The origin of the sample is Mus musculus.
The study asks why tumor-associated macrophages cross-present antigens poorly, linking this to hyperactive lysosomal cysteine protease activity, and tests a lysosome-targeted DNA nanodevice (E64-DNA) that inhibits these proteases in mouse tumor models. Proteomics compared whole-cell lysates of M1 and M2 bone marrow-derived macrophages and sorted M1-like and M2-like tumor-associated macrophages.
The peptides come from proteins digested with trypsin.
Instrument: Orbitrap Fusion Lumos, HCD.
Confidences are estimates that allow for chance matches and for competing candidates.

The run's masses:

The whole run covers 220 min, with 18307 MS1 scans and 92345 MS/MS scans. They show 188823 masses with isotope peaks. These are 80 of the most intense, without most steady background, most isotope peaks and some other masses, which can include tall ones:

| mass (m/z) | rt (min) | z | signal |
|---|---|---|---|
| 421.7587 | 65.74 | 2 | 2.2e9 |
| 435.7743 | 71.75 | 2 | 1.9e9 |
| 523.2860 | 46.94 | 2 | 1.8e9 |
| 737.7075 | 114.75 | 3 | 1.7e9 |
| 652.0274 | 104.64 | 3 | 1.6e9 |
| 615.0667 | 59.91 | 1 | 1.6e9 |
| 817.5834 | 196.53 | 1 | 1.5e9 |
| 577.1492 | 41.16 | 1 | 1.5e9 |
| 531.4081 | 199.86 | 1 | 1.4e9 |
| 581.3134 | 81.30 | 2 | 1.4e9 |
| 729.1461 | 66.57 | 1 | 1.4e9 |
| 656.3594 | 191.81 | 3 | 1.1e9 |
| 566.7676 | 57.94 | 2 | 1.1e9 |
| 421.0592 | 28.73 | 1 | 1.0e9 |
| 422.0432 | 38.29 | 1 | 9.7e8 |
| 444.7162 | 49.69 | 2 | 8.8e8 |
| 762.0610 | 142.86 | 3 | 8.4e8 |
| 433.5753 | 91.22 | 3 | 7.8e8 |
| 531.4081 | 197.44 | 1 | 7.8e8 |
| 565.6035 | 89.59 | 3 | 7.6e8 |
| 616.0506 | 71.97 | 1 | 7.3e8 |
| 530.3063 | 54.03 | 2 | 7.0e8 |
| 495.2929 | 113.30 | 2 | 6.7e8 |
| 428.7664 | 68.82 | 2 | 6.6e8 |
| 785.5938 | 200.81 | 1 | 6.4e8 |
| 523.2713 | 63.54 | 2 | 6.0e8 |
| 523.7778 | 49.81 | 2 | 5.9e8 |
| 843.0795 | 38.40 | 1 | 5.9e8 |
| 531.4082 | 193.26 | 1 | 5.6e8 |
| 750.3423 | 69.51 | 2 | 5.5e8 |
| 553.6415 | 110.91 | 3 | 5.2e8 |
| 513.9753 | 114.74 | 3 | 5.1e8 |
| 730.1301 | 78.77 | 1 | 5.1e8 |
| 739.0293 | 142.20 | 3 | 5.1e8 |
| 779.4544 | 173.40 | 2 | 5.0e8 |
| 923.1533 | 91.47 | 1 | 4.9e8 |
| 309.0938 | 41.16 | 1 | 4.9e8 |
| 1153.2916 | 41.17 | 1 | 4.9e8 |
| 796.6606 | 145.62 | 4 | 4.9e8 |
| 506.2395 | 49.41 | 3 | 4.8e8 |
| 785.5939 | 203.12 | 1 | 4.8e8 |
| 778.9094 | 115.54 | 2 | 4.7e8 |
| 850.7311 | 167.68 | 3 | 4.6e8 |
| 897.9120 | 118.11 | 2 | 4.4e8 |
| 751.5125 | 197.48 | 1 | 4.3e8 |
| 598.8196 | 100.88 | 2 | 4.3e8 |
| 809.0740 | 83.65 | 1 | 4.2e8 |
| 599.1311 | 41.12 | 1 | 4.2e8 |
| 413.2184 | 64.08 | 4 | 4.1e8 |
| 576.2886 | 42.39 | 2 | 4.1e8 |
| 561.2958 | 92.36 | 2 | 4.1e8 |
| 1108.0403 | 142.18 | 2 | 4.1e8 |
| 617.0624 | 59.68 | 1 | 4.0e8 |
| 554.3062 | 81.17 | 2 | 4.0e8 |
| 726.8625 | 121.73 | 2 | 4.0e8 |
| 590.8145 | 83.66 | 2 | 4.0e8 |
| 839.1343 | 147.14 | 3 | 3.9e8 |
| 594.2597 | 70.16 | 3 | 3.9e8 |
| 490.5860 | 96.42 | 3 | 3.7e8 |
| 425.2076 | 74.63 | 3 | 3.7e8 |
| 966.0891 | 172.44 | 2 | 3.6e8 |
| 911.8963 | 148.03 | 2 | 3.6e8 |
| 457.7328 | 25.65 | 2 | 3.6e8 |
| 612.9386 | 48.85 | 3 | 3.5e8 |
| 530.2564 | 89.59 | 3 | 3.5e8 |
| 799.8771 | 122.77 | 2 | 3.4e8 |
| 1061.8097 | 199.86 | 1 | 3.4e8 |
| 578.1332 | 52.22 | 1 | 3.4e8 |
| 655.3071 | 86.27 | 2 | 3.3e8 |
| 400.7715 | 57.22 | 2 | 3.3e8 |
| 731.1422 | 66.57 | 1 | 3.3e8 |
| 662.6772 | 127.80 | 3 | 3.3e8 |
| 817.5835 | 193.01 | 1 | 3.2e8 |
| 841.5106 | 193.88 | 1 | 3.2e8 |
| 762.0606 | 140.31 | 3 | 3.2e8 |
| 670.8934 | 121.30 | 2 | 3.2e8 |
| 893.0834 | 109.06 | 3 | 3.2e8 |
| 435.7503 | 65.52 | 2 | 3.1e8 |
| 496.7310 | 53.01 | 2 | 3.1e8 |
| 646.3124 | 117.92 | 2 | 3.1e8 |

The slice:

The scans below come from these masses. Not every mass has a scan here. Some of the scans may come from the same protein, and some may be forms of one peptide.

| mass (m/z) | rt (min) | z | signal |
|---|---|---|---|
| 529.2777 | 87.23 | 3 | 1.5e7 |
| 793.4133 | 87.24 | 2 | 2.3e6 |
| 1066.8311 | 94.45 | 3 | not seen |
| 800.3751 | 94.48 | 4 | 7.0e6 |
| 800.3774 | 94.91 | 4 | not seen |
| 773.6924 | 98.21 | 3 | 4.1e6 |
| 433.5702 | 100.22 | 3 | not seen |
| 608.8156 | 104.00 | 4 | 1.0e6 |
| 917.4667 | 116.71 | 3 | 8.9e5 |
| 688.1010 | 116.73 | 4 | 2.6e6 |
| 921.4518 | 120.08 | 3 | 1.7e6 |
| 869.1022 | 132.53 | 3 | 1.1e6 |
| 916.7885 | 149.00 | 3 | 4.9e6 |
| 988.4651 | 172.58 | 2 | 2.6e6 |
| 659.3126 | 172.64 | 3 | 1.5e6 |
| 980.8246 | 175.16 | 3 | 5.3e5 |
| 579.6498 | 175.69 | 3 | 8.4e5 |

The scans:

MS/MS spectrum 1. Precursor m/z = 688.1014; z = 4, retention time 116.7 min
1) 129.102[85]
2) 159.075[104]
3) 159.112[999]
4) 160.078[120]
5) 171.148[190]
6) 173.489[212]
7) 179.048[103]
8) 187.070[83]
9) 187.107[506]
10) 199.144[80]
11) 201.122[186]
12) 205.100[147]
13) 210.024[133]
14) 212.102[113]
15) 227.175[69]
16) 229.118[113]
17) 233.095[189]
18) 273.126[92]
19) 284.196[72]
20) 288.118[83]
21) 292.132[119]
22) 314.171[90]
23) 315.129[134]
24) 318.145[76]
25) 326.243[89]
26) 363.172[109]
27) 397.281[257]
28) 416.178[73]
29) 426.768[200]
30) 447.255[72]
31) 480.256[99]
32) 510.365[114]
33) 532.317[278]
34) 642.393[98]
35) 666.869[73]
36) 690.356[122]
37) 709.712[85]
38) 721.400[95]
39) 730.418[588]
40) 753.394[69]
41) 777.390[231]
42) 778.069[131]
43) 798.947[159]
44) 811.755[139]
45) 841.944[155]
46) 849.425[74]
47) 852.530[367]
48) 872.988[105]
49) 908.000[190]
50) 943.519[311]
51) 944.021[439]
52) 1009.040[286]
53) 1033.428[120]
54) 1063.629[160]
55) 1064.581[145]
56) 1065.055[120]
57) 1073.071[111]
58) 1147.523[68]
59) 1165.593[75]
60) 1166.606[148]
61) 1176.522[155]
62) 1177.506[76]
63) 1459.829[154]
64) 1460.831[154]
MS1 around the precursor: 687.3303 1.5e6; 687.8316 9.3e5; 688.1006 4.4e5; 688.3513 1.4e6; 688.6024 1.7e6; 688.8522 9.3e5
Peptide matches:
1. SVMTGEQMAAFHPPTTPNPLERPIK | 90%
From: Rho GTPase-activating protein 25 (Arhgap25, Q8BYW1)
Matched peaks: 129.10 (y1-H2O) | 159.08 (internal-TG) | 159.11 (a2) | 187.07 (internal-GE) | 187.11 (b2) | 205.10 (internal-MT-CO) | 212.10 (internal-PN) | 233.10 (internal-MT) | 288.12 (internal-TGE) | 315.13 (internal-GEQ) | 318.15 (b3) | 416.18 (internal-TGEQ) | 426.77 (y7++) | 532.32 (y9++) | 642.39 (y5) | 730.42 (y13++) | 798.95 (y14++) | 852.53 (y7) | 908.00 (y16++) | 943.52 (y17++) | 944.02 (y17++ isotope) | 1009.04 (y18++) | 1063.63 (y9) | 1073.07 (y19++) | 1459.83 (y13) | 1460.83 (y13 isotope)

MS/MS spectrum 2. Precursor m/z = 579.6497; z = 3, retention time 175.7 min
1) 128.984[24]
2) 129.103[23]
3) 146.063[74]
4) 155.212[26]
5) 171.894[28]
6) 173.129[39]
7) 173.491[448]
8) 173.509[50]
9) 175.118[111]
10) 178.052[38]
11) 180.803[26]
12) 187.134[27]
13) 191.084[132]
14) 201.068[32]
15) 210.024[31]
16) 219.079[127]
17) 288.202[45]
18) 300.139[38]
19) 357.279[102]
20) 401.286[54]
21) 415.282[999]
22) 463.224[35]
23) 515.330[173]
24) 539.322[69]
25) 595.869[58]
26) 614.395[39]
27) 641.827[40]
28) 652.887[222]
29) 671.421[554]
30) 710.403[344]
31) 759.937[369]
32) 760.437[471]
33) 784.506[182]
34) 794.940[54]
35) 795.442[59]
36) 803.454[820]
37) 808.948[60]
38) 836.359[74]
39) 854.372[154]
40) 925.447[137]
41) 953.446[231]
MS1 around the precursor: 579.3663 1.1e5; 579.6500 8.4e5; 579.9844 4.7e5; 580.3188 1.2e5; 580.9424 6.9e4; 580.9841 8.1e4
Peptide matches: not identified

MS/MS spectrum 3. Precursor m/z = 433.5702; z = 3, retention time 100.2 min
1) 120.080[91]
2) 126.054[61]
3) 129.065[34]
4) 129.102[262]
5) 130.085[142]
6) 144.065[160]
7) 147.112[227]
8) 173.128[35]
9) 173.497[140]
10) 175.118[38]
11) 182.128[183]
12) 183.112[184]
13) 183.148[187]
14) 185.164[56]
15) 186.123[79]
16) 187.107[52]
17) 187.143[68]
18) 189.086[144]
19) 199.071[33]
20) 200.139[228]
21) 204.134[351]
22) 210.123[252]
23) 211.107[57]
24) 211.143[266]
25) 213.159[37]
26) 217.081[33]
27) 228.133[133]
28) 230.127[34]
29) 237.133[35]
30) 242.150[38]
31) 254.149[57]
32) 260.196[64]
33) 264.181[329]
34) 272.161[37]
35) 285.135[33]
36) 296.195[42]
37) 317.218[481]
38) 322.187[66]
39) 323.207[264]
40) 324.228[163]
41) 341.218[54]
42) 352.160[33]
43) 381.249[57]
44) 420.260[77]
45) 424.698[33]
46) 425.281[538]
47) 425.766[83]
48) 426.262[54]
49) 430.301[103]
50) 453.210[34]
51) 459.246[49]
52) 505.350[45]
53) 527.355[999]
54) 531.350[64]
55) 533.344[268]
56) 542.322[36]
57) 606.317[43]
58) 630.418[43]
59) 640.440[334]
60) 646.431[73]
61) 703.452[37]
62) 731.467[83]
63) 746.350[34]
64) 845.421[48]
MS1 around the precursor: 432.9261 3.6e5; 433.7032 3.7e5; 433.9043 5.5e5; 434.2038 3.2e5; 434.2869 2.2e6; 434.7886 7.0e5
Peptide matches:
1. DTDVHTVASLLK | 90%
From: Rho GTPase-activating protein 25 (Arhgap25, Q8BYW1)
Matched peaks: 129.10 (y1-H2O) | 130.09 (y1-NH3) | 147.11 (y1) | 187.14 (y3++) | 189.09 (a2) | 199.07 (b2-H2O) | 217.08 (b2) | 260.20 (y2) | 531.35 (y5) | 630.42 (y6) | 731.47 (y7)

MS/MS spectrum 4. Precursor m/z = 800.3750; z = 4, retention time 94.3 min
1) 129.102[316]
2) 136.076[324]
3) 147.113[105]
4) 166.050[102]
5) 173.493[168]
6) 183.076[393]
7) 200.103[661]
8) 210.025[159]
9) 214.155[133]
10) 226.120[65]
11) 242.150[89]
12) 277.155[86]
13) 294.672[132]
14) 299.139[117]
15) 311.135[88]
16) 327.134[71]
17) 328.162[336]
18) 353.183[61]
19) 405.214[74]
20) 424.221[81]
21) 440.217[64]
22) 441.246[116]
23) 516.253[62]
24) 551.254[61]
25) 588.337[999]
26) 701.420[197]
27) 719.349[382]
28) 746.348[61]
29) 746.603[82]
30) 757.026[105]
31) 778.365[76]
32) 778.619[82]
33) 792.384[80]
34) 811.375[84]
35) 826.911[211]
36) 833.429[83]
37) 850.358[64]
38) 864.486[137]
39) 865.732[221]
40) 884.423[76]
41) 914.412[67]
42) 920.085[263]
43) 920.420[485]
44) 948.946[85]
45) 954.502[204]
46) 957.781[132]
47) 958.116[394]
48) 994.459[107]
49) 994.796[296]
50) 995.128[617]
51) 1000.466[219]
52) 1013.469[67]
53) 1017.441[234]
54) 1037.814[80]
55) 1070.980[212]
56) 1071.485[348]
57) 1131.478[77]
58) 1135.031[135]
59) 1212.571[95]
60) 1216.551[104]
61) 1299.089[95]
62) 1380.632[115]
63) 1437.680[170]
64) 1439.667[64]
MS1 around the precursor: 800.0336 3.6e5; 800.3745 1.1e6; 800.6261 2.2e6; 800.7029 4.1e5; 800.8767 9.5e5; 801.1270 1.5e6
Peptide matches:
1. AQQLYYYKDEEDSKPQGC[Carbamidomethyl]MYLPGSTVK | 99%
From: Rho GTPase-activating protein 25 (Arhgap25, Q8BYW1)
Matched peaks: 129.10 (y1-H2O) | 136.08 (immonium Y) | 147.11 (y1) | 183.08 (b2-NH3) | 200.10 (b2) | 214.16 (internal-QL-CO) | 226.12 (internal-PQ) | 242.15 (internal-QL) | 277.16 (internal-LY) | 294.67 (y6++) | 299.14 (internal-YY-CO) | 311.14 (b3-NH3) | 327.13 (internal-YY) | 328.16 (b3) | 405.21 (internal-QLY) | 424.22 (b4-NH3) | 440.22 (internal-LYY) | 441.25 (b4) | 588.34 (y6) | 701.42 (y7) | 719.35 (y13++) | 757.03 (y20+++) | 811.38 (y21+++) | 826.91 (y15++) | 864.49 (y8) | 865.73 (y22+++) | 884.42 (y16++) | 920.09 (y23+++) | 920.42 (y23+++ isotope) | 948.95 (y17++) | 957.78 (y24+++) | 958.12 (y24+++ isotope) | 1000.47 (y25+++) | 1013.47 (y18++) | 1070.98 (y19++) | 1071.49 (y19++ isotope) | 1135.03 (y20++) | 1212.57 (y11) | 1216.55 (y21++) | 1437.68 (y13)

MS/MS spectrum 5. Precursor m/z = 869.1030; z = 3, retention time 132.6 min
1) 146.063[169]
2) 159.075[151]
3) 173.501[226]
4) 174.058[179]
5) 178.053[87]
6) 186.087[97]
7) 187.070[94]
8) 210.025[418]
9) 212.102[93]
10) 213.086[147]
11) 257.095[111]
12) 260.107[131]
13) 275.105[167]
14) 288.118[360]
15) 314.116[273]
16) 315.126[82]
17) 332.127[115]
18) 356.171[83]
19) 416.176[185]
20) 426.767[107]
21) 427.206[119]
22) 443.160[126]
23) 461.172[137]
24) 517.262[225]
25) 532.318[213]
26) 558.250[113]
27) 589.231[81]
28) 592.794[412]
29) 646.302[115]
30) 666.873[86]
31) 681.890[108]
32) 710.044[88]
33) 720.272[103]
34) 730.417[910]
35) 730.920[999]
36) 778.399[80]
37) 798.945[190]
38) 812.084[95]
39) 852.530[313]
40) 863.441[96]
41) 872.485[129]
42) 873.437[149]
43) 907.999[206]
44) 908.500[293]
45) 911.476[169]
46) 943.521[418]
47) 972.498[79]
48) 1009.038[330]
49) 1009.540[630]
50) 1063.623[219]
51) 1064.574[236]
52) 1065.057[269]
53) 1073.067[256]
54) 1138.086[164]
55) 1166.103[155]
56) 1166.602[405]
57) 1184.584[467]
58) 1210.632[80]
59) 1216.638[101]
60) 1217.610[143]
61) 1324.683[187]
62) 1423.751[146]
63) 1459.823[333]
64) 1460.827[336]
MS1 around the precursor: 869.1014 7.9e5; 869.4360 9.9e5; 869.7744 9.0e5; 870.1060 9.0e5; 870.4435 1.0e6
Compared with scan 1, the neutral mass is about 144.09 Da lighter. Recurring here: scan 1's y9++, y13, y13++, y14++, y16++, y17++, y18++ and y19++. Shifted by that mass: scan 1's b3 to 174.06 (b1 here).
Peptide matches:
1. [Acetyl]-MTGEQMAAFHPPTTPNPLERPIK | 99%
From: Rho GTPase-activating protein 25 (Arhgap25, Q8BYW1)
Matched peaks: 146.06 (a1) | 159.08 (internal-TG) | 174.06 (b1) | 187.07 (internal-GE) | 212.10 (internal-PN) | 257.10 (b2-H2O) | 260.11 (internal-QM) | 275.11 (b2) | 288.12 (internal-TGE) | 314.12 (b3-H2O) | 332.13 (b3) | 356.17 (internal-AFH) | 416.18 (internal-TGEQ) | 426.77 (y7++) | 427.21 (internal-AAFH) | 443.16 (b4-H2O) | 461.17 (b4) | 532.32 (y9++) | 589.23 (b5) | 681.89 (y12++) | 720.27 (b6) | 730.42 (y13++) | 730.92 (y13++ isotope) | 798.95 (y14++) | 852.53 (y7) | 863.44 (parent-NH3+++) | 872.49 (y15++) | 908.00 (y16++) | 908.50 (y16++ isotope) | 943.52 (y17++) | 1009.04 (y18++) | 1009.54 (y18++ isotope) | 1063.62 (y9) | 1073.07 (y19++) | 1166.10 (y21++) | 1166.60 (y21++ isotope) | 1216.64 (y22++) | 1459.82 (y13) | 1460.83 (y13 isotope)

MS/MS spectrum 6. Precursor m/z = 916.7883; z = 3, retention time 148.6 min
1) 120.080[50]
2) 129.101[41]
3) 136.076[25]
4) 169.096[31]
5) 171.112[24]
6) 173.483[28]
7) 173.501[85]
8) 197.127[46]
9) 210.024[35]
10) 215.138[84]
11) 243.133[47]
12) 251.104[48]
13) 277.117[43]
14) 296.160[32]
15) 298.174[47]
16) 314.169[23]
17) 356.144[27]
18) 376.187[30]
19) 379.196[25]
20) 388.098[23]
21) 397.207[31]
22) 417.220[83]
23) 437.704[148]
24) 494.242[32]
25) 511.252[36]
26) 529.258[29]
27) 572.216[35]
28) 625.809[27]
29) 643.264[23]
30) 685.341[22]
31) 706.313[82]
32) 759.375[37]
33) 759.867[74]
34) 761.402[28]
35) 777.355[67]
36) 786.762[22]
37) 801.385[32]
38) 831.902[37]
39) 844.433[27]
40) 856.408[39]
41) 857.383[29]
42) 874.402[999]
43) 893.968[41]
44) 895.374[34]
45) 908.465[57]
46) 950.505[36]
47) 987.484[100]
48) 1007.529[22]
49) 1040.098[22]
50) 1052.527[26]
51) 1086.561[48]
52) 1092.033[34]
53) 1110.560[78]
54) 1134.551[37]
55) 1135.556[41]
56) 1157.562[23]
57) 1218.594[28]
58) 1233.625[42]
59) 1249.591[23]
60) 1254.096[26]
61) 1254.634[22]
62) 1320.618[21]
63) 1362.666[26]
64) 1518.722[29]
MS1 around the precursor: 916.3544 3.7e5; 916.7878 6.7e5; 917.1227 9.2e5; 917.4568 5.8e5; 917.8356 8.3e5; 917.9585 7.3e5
Peptide matches:
1. EIATNPEEAGKFVFEVIPASSDQNR | 90%
From: Rho GTPase-activating protein 25 (Arhgap25, Q8BYW1)
Matched peaks: 120.08 (immonium F) | 169.10 (internal-PA) | 215.14 (a2) | 243.13 (b2) | 277.12 (internal-FE) | 296.16 (b3-H2O) | 314.17 (b3) | 356.14 (internal-PEE) | 376.19 (internal-VFE) | 397.21 (b4-H2O) | 417.22 (y3) | 437.70 (y8++) | 494.24 (y9++) | 511.25 (b5-H2O) | 529.26 (b5) | 685.34 (b13-NH3++) | 706.31 (y6) | 777.36 (y7) | 831.90 (b15++) | 857.38 (y8-NH3) | 874.40 (y8) | 987.48 (y9) | 1086.56 (y10) | 1110.56 (y20++) | 1157.56 (b22-H2O++) | 1362.67 (y12)

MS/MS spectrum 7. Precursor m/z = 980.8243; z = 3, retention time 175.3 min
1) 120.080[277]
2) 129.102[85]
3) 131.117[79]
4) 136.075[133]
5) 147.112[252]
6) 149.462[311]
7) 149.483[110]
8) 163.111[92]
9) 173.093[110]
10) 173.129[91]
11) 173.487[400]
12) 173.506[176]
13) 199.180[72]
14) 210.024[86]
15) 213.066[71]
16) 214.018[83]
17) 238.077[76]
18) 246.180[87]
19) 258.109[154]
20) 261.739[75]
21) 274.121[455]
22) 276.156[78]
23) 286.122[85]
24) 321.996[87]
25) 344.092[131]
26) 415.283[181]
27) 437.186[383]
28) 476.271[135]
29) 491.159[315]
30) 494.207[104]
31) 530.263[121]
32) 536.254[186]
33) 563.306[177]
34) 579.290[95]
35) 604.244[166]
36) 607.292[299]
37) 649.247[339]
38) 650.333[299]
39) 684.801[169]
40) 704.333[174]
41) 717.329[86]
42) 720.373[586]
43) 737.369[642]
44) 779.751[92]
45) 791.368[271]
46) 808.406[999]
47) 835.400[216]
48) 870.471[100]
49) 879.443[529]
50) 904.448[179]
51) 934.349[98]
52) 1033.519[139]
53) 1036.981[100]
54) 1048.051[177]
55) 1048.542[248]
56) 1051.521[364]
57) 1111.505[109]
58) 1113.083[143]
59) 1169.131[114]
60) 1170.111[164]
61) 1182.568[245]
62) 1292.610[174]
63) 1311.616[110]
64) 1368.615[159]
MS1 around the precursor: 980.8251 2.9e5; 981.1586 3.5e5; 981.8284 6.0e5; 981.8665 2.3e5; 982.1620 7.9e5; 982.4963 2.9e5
Peptide matches:
1. C[Pyro-carbamidomethyl]AEFILEHGVSEEGIFRLPGQDNLVK | 40%
2. something else | 60%
From: Rho GTPase-activating protein 25 (Arhgap25, Q8BYW1), if the peptide is right
Matched peaks: 120.08 (immonium F) | 129.10 (y1-H2O) | 147.11 (y1) | 246.18 (y2) | 344.09 (b3) | 491.16 (b4) | 604.24 (b5) | 717.33 (b6) | 870.47 (y8) | 1048.05 (y19++)

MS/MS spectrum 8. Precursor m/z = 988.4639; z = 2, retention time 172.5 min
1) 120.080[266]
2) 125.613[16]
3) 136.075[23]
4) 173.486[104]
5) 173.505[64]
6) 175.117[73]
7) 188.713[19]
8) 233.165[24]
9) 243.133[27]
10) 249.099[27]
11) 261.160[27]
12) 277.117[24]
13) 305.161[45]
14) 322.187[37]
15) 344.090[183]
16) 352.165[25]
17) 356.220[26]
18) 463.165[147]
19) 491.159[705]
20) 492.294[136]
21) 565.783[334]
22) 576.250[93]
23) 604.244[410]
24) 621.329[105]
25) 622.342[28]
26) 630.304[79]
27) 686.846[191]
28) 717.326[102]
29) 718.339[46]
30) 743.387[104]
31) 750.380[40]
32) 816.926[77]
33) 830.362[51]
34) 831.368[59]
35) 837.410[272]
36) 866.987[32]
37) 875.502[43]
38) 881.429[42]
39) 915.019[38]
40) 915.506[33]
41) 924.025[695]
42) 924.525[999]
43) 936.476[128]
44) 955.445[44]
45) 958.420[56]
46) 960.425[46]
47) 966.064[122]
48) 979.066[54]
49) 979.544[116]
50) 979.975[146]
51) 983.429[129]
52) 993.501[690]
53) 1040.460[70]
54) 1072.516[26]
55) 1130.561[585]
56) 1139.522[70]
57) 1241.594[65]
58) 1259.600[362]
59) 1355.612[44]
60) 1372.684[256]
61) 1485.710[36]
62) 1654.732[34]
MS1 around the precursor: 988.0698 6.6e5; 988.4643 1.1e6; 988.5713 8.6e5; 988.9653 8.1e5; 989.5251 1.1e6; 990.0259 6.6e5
Peptide matches:
1. C[Pyro-carbamidomethyl]AEFILEHGVSEEGIFR | 75%
2. something else | 25%
From: Rho GTPase-activating protein 25 (Arhgap25, Q8BYW1), if the peptide is right
Matched peaks: 120.08 (immonium F) | 175.12 (y1) | 233.17 (internal-FI-CO) | 243.13 (internal-LE) | 261.16 (internal-FI) | 277.12 (internal-EF) | 305.16 (y2-NH3) | 322.19 (y2) | 344.09 (b3) | 356.22 (internal-ILE) | 463.17 (a4) | 491.16 (b4) | 492.29 (y4) | 565.78 (y10++) | 576.25 (a5) | 604.24 (b5) | 621.33 (y5) | 630.30 (y11++) | 686.85 (y12++) | 717.33 (b6) | 743.39 (y13++) | 750.38 (y6) | 816.93 (y14++) | 837.41 (y7) | 936.48 (y8) | 983.43 (b8) | 993.50 (y9) | 1040.46 (b9) | 1130.56 (y10) | 1139.52 (b10) | 1241.59 (y11-H2O) | 1259.60 (y11) | 1372.68 (y12) | 1654.73 (b15)

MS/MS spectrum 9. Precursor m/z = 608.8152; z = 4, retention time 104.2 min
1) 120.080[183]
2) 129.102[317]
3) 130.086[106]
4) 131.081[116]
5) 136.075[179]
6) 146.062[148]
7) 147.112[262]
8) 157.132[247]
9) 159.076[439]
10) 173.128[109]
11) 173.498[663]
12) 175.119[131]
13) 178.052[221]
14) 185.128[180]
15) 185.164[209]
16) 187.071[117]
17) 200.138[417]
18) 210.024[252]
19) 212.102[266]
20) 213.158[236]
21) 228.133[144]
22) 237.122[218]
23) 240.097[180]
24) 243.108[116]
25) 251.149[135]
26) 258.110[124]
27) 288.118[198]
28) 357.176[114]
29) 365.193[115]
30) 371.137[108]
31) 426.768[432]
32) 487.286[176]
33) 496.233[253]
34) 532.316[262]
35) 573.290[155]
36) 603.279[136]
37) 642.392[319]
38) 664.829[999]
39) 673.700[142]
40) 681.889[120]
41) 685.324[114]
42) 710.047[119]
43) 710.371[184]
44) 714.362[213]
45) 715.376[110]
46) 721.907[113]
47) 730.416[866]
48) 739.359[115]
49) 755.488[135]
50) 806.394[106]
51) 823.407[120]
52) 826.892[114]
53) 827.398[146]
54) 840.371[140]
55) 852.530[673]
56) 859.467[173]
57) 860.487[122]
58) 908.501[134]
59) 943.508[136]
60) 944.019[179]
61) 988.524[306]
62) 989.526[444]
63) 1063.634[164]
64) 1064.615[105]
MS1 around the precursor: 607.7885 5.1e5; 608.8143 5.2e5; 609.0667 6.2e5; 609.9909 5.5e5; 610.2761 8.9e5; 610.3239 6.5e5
Relative to scan 1, the neutral mass is about 317.14 Da lighter. The peaks in common include scan 1's y5, y7, y7++, y9, y9++, y13++ and y17++.
Peptide matches:
1. TGEQMAAFHPPTTPNPLERPIK | 90%
From: Rho GTPase-activating protein 25 (Arhgap25, Q8BYW1)
Matched peaks: 120.08 (immonium F) | 129.10 (y1-H2O) | 130.09 (y1-NH3) | 131.08 (a2) | 147.11 (y1) | 159.08 (b2) | 288.12 (b3) | 426.77 (y7++) | 487.29 (y13+++) | 532.32 (y9++) | 642.39 (y5) | 681.89 (y12++) | 685.32 (b13++) | 721.91 (y13-NH3++) | 730.42 (y13++) | 755.49 (y6) | 852.53 (y7) | 943.51 (y17++) | 1063.63 (y9)

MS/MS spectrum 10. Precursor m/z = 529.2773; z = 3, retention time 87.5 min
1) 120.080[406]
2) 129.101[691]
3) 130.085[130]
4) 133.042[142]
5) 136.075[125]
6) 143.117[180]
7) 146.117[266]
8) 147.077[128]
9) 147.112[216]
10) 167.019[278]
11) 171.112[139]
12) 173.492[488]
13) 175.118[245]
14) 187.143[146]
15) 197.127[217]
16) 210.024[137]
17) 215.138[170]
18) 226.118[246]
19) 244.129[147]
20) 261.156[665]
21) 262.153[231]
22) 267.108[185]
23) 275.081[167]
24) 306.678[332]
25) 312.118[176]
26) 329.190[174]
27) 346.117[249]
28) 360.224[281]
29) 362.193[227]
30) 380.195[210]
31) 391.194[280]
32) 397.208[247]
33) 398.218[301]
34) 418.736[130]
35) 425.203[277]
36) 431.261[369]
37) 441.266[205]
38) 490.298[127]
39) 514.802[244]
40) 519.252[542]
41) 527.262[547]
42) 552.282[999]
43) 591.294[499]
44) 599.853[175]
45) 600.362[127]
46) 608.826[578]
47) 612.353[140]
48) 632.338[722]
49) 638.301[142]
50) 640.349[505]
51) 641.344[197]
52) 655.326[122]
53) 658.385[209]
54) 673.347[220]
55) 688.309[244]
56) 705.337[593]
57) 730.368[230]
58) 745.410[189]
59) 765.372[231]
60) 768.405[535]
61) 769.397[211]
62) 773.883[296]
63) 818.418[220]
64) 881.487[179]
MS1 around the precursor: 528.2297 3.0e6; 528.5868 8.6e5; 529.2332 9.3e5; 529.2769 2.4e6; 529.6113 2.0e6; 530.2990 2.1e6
Peptide matches:
1. FLHEIQLNC[Carbamidomethyl]AVNK | 99%
From: Rho GTPase-activating protein 25 (Arhgap25, Q8BYW1)
Matched peaks: 120.08 (immonium F) | 129.10 (y1-H2O) | 130.09 (y1-NH3) | 133.04 (immonium C(cam)) | 147.11 (y1) | 244.13 (y2-NH3) | 346.12 (internal-NC[Carbamidomethyl]A) | 360.22 (y3) | 380.20 (internal-LHE) | 398.22 (b3) | 431.26 (y4) | 527.26 (b4) | 591.29 (y5) | 612.35 (a5) | 640.35 (b5) | 688.31 (y6-NH3) | 705.34 (y6) | 768.41 (b6) | 818.42 (y7) | 881.49 (b7)

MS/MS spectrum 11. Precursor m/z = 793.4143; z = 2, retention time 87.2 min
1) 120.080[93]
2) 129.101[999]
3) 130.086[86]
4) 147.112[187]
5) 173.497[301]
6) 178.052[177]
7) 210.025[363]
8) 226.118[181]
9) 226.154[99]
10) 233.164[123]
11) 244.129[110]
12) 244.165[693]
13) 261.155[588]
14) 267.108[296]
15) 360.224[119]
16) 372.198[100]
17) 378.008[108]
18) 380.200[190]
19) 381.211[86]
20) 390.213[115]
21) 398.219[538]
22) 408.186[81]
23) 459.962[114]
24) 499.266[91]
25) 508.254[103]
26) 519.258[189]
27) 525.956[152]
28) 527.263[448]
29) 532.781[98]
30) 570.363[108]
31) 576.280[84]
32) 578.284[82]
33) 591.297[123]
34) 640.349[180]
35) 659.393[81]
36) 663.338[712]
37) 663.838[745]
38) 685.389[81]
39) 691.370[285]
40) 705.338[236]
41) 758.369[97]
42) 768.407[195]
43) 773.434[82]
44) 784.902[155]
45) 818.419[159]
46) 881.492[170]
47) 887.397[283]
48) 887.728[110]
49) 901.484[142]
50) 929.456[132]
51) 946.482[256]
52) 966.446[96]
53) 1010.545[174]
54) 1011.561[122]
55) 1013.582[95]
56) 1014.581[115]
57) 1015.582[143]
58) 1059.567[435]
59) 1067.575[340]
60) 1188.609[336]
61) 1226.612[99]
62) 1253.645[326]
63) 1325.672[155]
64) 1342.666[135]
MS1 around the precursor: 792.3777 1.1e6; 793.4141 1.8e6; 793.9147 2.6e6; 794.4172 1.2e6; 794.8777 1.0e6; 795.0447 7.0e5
The same neutral mass as scan 10, in a different charge state and at about the same time. The peaks in common include that scan's b5, b6, b7, y1, y3, y5, y6 and y7.
Peptide matches:
1. FLHEIQLNC[Carbamidomethyl]AVNK | 99%
From: Rho GTPase-activating protein 25 (Arhgap25, Q8BYW1)
Matched peaks: 120.08 (immonium F) | 129.10 (y1-H2O) | 130.09 (y1-NH3) | 147.11 (y1) | 233.16 (a2) | 244.13 (y2-NH3) | 267.11 (internal-HE) | 360.22 (y3) | 398.22 (b3) | 499.27 (a4) | 508.25 (internal-HEIQ) | 527.26 (b4) | 578.28 (b9++) | 591.30 (y5) | 640.35 (b5) | 663.34 (b11++) | 663.84 (b11++ isotope) | 705.34 (y6) | 768.41 (b6) | 784.90 (parent-NH3++) | 818.42 (y7) | 881.49 (b7) | 929.46 (y8-NH3) | 946.48 (y8) | 1059.57 (y9) | 1188.61 (y10) | 1226.61 (b10) | 1325.67 (b11)

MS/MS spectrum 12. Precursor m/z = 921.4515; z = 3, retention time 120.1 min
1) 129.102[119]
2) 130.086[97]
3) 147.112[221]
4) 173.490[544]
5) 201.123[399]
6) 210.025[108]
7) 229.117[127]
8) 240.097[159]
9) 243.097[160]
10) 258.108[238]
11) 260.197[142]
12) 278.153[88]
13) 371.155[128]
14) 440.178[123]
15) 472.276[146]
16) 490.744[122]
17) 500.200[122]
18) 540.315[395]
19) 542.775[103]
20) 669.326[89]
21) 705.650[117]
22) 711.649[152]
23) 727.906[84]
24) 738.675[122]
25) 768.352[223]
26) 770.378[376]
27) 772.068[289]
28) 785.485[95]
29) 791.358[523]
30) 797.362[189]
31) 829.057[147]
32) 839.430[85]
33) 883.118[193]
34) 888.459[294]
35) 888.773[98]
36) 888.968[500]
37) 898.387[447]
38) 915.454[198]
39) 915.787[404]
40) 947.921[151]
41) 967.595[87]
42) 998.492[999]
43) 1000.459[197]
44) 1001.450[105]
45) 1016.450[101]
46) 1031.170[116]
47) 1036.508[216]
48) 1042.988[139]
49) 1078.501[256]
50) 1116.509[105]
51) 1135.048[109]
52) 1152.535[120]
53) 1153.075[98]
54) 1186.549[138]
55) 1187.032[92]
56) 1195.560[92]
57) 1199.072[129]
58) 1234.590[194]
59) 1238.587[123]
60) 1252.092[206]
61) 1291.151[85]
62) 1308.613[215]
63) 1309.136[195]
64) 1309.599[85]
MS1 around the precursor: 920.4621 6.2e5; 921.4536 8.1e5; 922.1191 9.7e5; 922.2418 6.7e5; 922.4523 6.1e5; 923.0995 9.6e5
Peptide matches:
1. DAFDAGERPSFDRDTDVHTVASLLK | 90%
From: Rho GTPase-activating protein 25 (Arhgap25, Q8BYW1)
Matched peaks: 129.10 (y1-H2O) | 130.09 (y1-NH3) | 147.11 (y1) | 240.10 (internal-AGE-H2O) | 258.11 (internal-AGE) | 260.20 (y2) | 727.91 (y13++) | 883.12 (y24+++) | 898.39 (b16++) | 915.45 (parent-H2O+++) | 915.79 (parent-NH3+++) | 947.92 (b17++) | 967.60 (y9) | 1016.45 (b18++) | 1116.51 (b20++) | 1186.55 (b22-H2O++) | 1187.03 (b22-NH3++) | 1195.56 (b22++) | 1252.09 (b23++) | 1308.61 (b24++)

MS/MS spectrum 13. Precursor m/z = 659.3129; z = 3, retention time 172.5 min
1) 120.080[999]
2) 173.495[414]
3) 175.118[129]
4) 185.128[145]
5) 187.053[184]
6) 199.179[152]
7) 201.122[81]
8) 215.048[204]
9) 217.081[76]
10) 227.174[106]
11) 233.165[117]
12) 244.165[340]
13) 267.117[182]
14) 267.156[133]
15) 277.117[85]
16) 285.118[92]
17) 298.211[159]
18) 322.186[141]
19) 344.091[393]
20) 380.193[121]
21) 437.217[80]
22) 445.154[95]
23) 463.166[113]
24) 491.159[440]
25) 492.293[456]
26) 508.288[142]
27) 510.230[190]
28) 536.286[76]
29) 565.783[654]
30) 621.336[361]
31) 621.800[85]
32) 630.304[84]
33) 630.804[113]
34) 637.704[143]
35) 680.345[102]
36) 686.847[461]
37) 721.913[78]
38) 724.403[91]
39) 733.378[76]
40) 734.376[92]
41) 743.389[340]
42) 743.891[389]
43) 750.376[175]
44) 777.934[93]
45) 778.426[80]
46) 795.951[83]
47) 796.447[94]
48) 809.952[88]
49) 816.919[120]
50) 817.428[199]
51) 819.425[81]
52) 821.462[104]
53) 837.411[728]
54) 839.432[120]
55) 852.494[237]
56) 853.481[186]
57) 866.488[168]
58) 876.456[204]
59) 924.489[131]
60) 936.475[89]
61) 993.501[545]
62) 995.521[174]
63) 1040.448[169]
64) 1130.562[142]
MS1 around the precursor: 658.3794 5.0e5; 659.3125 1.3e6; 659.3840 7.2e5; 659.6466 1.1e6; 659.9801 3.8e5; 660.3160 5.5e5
Peptide matches:
1. C[Pyro-carbamidomethyl]AEFILEHGVSEEGIFR | 75%
2. something else | 25%
From: Rho GTPase-activating protein 25 (Arhgap25, Q8BYW1), if the peptide is right
Matched peaks: 120.08 (immonium F) | 175.12 (y1) | 187.05 (a2) | 199.18 (internal-IL-CO) | 215.05 (b2) | 217.08 (internal-SE) | 227.17 (internal-IL) | 277.12 (internal-EF) | 322.19 (y2) | 344.09 (b3) | 380.19 (internal-LEH) | 437.22 (internal-LEHG) | 463.17 (a4) | 491.16 (b4) | 492.29 (y4) | 565.78 (y10++) | 621.34 (y5) | 630.30 (y11++) | 630.80 (y11++ isotope) | 686.85 (y12++) | 734.38 (y13-H2O++) | 743.39 (y13++) | 743.89 (y13++ isotope) | 750.38 (y6) | 816.92 (y14++) | 817.43 (y14++ isotope) | 837.41 (y7) | 936.48 (y8) | 993.50 (y9) | 1040.45 (b9) | 1130.56 (y10)

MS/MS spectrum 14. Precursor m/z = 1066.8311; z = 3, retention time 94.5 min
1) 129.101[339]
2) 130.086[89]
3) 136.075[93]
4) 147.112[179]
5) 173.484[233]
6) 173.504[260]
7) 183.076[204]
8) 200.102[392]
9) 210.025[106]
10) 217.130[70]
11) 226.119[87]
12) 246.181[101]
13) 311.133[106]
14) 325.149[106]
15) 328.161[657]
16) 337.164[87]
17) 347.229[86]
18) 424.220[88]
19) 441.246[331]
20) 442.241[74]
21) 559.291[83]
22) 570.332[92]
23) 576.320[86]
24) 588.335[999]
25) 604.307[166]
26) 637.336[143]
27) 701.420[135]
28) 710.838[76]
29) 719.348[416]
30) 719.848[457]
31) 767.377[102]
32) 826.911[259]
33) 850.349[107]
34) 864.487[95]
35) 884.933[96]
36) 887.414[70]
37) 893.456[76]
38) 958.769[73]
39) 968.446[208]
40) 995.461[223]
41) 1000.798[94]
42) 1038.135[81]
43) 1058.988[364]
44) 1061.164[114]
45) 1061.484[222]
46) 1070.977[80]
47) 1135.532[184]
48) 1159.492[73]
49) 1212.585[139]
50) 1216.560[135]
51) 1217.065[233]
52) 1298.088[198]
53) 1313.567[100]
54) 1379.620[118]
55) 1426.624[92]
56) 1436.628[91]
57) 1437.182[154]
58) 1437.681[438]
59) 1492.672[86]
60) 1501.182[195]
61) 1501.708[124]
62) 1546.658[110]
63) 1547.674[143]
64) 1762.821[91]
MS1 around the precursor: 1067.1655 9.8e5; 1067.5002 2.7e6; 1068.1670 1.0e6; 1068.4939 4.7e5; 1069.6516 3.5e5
Same neutral mass as scan 4, in a different charge state and at about the same time. The peaks in common include scan 4's y7, y8, y11, y13, y13++, y15++, y19++ and y21++.
Peptide matches:
1. AQQLYYYKDEEDSKPQGC[Carbamidomethyl]MYLPGSTVK | 99%
From: Rho GTPase-activating protein 25 (Arhgap25, Q8BYW1)
Matched peaks: 129.10 (y1-H2O) | 130.09 (y1-NH3) | 136.08 (immonium Y) | 147.11 (y1) | 183.08 (b2-NH3) | 200.10 (b2) | 226.12 (internal-PQ) | 246.18 (y2) | 311.13 (b3-NH3) | 328.16 (b3) | 347.23 (y3) | 424.22 (b4-NH3) | 441.25 (b4) | 570.33 (y6-H2O) | 588.34 (y6) | 604.31 (b5) | 701.42 (y7) | 710.84 (y13-NH3++) | 719.35 (y13++) | 719.85 (y13++ isotope) | 767.38 (b6) | 826.91 (y15++) | 864.49 (y8) | 1061.16 (parent-NH3+++) | 1070.98 (y19++) | 1159.49 (b19-NH3++) | 1212.59 (y11) | 1216.56 (y21++) | 1217.07 (y21++ isotope) | 1298.09 (y22++) | 1379.62 (y23++) | 1426.62 (b24++) | 1437.68 (y13) | 1546.66 (b12) | 1547.67 (b12 isotope)

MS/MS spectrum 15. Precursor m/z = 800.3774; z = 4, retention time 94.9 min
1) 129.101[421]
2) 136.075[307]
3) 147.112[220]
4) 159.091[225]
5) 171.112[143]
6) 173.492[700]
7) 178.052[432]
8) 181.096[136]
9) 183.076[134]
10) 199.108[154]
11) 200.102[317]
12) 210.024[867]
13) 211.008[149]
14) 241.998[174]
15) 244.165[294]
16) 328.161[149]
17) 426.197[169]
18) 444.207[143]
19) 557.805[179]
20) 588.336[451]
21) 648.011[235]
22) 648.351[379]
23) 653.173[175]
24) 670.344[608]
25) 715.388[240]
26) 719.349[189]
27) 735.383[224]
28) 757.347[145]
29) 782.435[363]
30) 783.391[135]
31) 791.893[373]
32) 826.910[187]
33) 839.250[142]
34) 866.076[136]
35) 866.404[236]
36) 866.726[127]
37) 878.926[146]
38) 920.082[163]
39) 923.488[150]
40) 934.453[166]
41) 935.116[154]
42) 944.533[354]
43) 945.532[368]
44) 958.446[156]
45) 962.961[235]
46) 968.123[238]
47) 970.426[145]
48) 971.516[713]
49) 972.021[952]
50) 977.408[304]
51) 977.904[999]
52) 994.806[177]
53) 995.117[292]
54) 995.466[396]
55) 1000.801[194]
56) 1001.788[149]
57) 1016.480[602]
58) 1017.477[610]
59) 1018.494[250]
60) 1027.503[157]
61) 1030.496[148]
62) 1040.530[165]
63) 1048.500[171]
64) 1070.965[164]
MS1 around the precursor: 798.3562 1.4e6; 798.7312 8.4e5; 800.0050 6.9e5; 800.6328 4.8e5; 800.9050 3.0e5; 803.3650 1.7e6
The same neutral mass as scan 14, in a different charge state and at about the same time. The peaks in common include that scan's b2, b3, y1, y6, y13++, y15++ and y19++.
Peptide matches:
1. AQQLYYYKDEEDSKPQGC[Carbamidomethyl]MYLPGSTVK | 90%
From: Rho GTPase-activating protein 25 (Arhgap25, Q8BYW1)
Matched peaks: 129.10 (y1-H2O) | 136.08 (immonium Y) | 147.11 (y1) | 183.08 (b2-NH3) | 200.10 (b2) | 328.16 (b3) | 588.34 (y6) | 719.35 (y13++) | 783.39 (y14++) | 826.91 (y15++) | 920.08 (y23+++) | 1040.53 (b8-H2O) | 1070.97 (y19++)

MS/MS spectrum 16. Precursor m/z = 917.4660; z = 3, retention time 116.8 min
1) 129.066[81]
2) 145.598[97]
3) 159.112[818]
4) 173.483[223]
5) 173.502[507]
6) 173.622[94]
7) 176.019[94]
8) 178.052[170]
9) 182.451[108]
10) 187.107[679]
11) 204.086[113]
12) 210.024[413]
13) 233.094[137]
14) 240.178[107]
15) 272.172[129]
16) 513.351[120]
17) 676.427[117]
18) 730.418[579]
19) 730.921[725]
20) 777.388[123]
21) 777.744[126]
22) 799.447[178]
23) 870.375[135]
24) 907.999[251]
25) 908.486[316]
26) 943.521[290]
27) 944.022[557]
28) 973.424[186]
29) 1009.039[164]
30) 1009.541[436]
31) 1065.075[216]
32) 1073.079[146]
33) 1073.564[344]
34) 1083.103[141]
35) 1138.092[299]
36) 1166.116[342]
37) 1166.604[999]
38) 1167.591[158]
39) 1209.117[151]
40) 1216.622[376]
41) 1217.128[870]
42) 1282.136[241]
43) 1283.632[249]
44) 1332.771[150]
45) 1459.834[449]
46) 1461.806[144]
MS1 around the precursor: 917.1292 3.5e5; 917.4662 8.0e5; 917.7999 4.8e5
Peptide matches:
1. SVMTGEQMAAFHPPTTPNPLERPIK with an M+1 precursor | 90%
From: Rho GTPase-activating protein 25 (Arhgap25, Q8BYW1)
Matched peaks: 159.11 (a2) | 187.11 (b2) | 513.35 (y4) | 730.42 (y13++) | 730.92 (y13++ isotope) | 908.00 (y16++) | 943.52 (y17++) | 944.02 (y17++ isotope) | 1009.04 (y18++) | 1009.54 (y18++ isotope) | 1073.08 (y19++) | 1166.12 (y21++) | 1216.62 (y22++) | 1217.13 (y22++ isotope) | 1282.14 (y23++) | 1459.83 (y13)

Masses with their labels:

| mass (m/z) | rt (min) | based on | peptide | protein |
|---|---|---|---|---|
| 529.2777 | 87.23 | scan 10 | FLHEIQLNC[Carbamidomethyl]AVNK | Arhgap25 |
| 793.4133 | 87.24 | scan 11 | FLHEIQLNC[Carbamidomethyl]AVNK | Arhgap25 |
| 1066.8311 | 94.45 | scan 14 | AQQLYYYKDEEDSKPQGC[Carbamidomethyl]MYLPGSTVK | Arhgap25 |
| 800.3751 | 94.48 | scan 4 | AQQLYYYKDEEDSKPQGC[Carbamidomethyl]MYLPGSTVK | Arhgap25 |
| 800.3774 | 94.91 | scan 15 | AQQLYYYKDEEDSKPQGC[Carbamidomethyl]MYLPGSTVK | Arhgap25 |
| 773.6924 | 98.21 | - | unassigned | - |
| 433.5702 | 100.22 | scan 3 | DTDVHTVASLLK | Arhgap25 |
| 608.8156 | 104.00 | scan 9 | TGEQMAAFHPPTTPNPLERPIK | Arhgap25 |
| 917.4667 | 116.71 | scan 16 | SVMTGEQMAAFHPPTTPNPLERPIK with an M+1 precursor | Arhgap25 |
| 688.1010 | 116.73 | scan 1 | SVMTGEQMAAFHPPTTPNPLERPIK | Arhgap25 |
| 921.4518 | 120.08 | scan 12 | DAFDAGERPSFDRDTDVHTVASLLK | Arhgap25 |
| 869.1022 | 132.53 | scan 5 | [Acetyl]-MTGEQMAAFHPPTTPNPLERPIK | Arhgap25 |
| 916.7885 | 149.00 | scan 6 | EIATNPEEAGKFVFEVIPASSDQNR | Arhgap25 |
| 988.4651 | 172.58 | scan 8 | C[Pyro-carbamidomethyl]AEFILEHGVSEEGIFR (uncertain) | Arhgap25, if the peptide is right |
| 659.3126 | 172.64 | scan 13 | C[Pyro-carbamidomethyl]AEFILEHGVSEEGIFR (uncertain) | Arhgap25, if the peptide is right |
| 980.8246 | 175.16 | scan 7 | C[Pyro-carbamidomethyl]AEFILEHGVSEEGIFRLPGQDNLVK (only a guess) | Arhgap25, if the peptide is right |
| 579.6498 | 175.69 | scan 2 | unassigned | - |

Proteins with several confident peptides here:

- Scans 1, 3, 4, 5, 6, 9, 10, 11, 12, 14, 15 and 16: 8 peptides of Rho GTPase-activating protein 25 (Arhgap25, Q8BYW1). These scans cover residues 25-49, 72-123, 213-237 and 295-307 of its 648 residues. Scans 7, 8 and 13 may belong here too.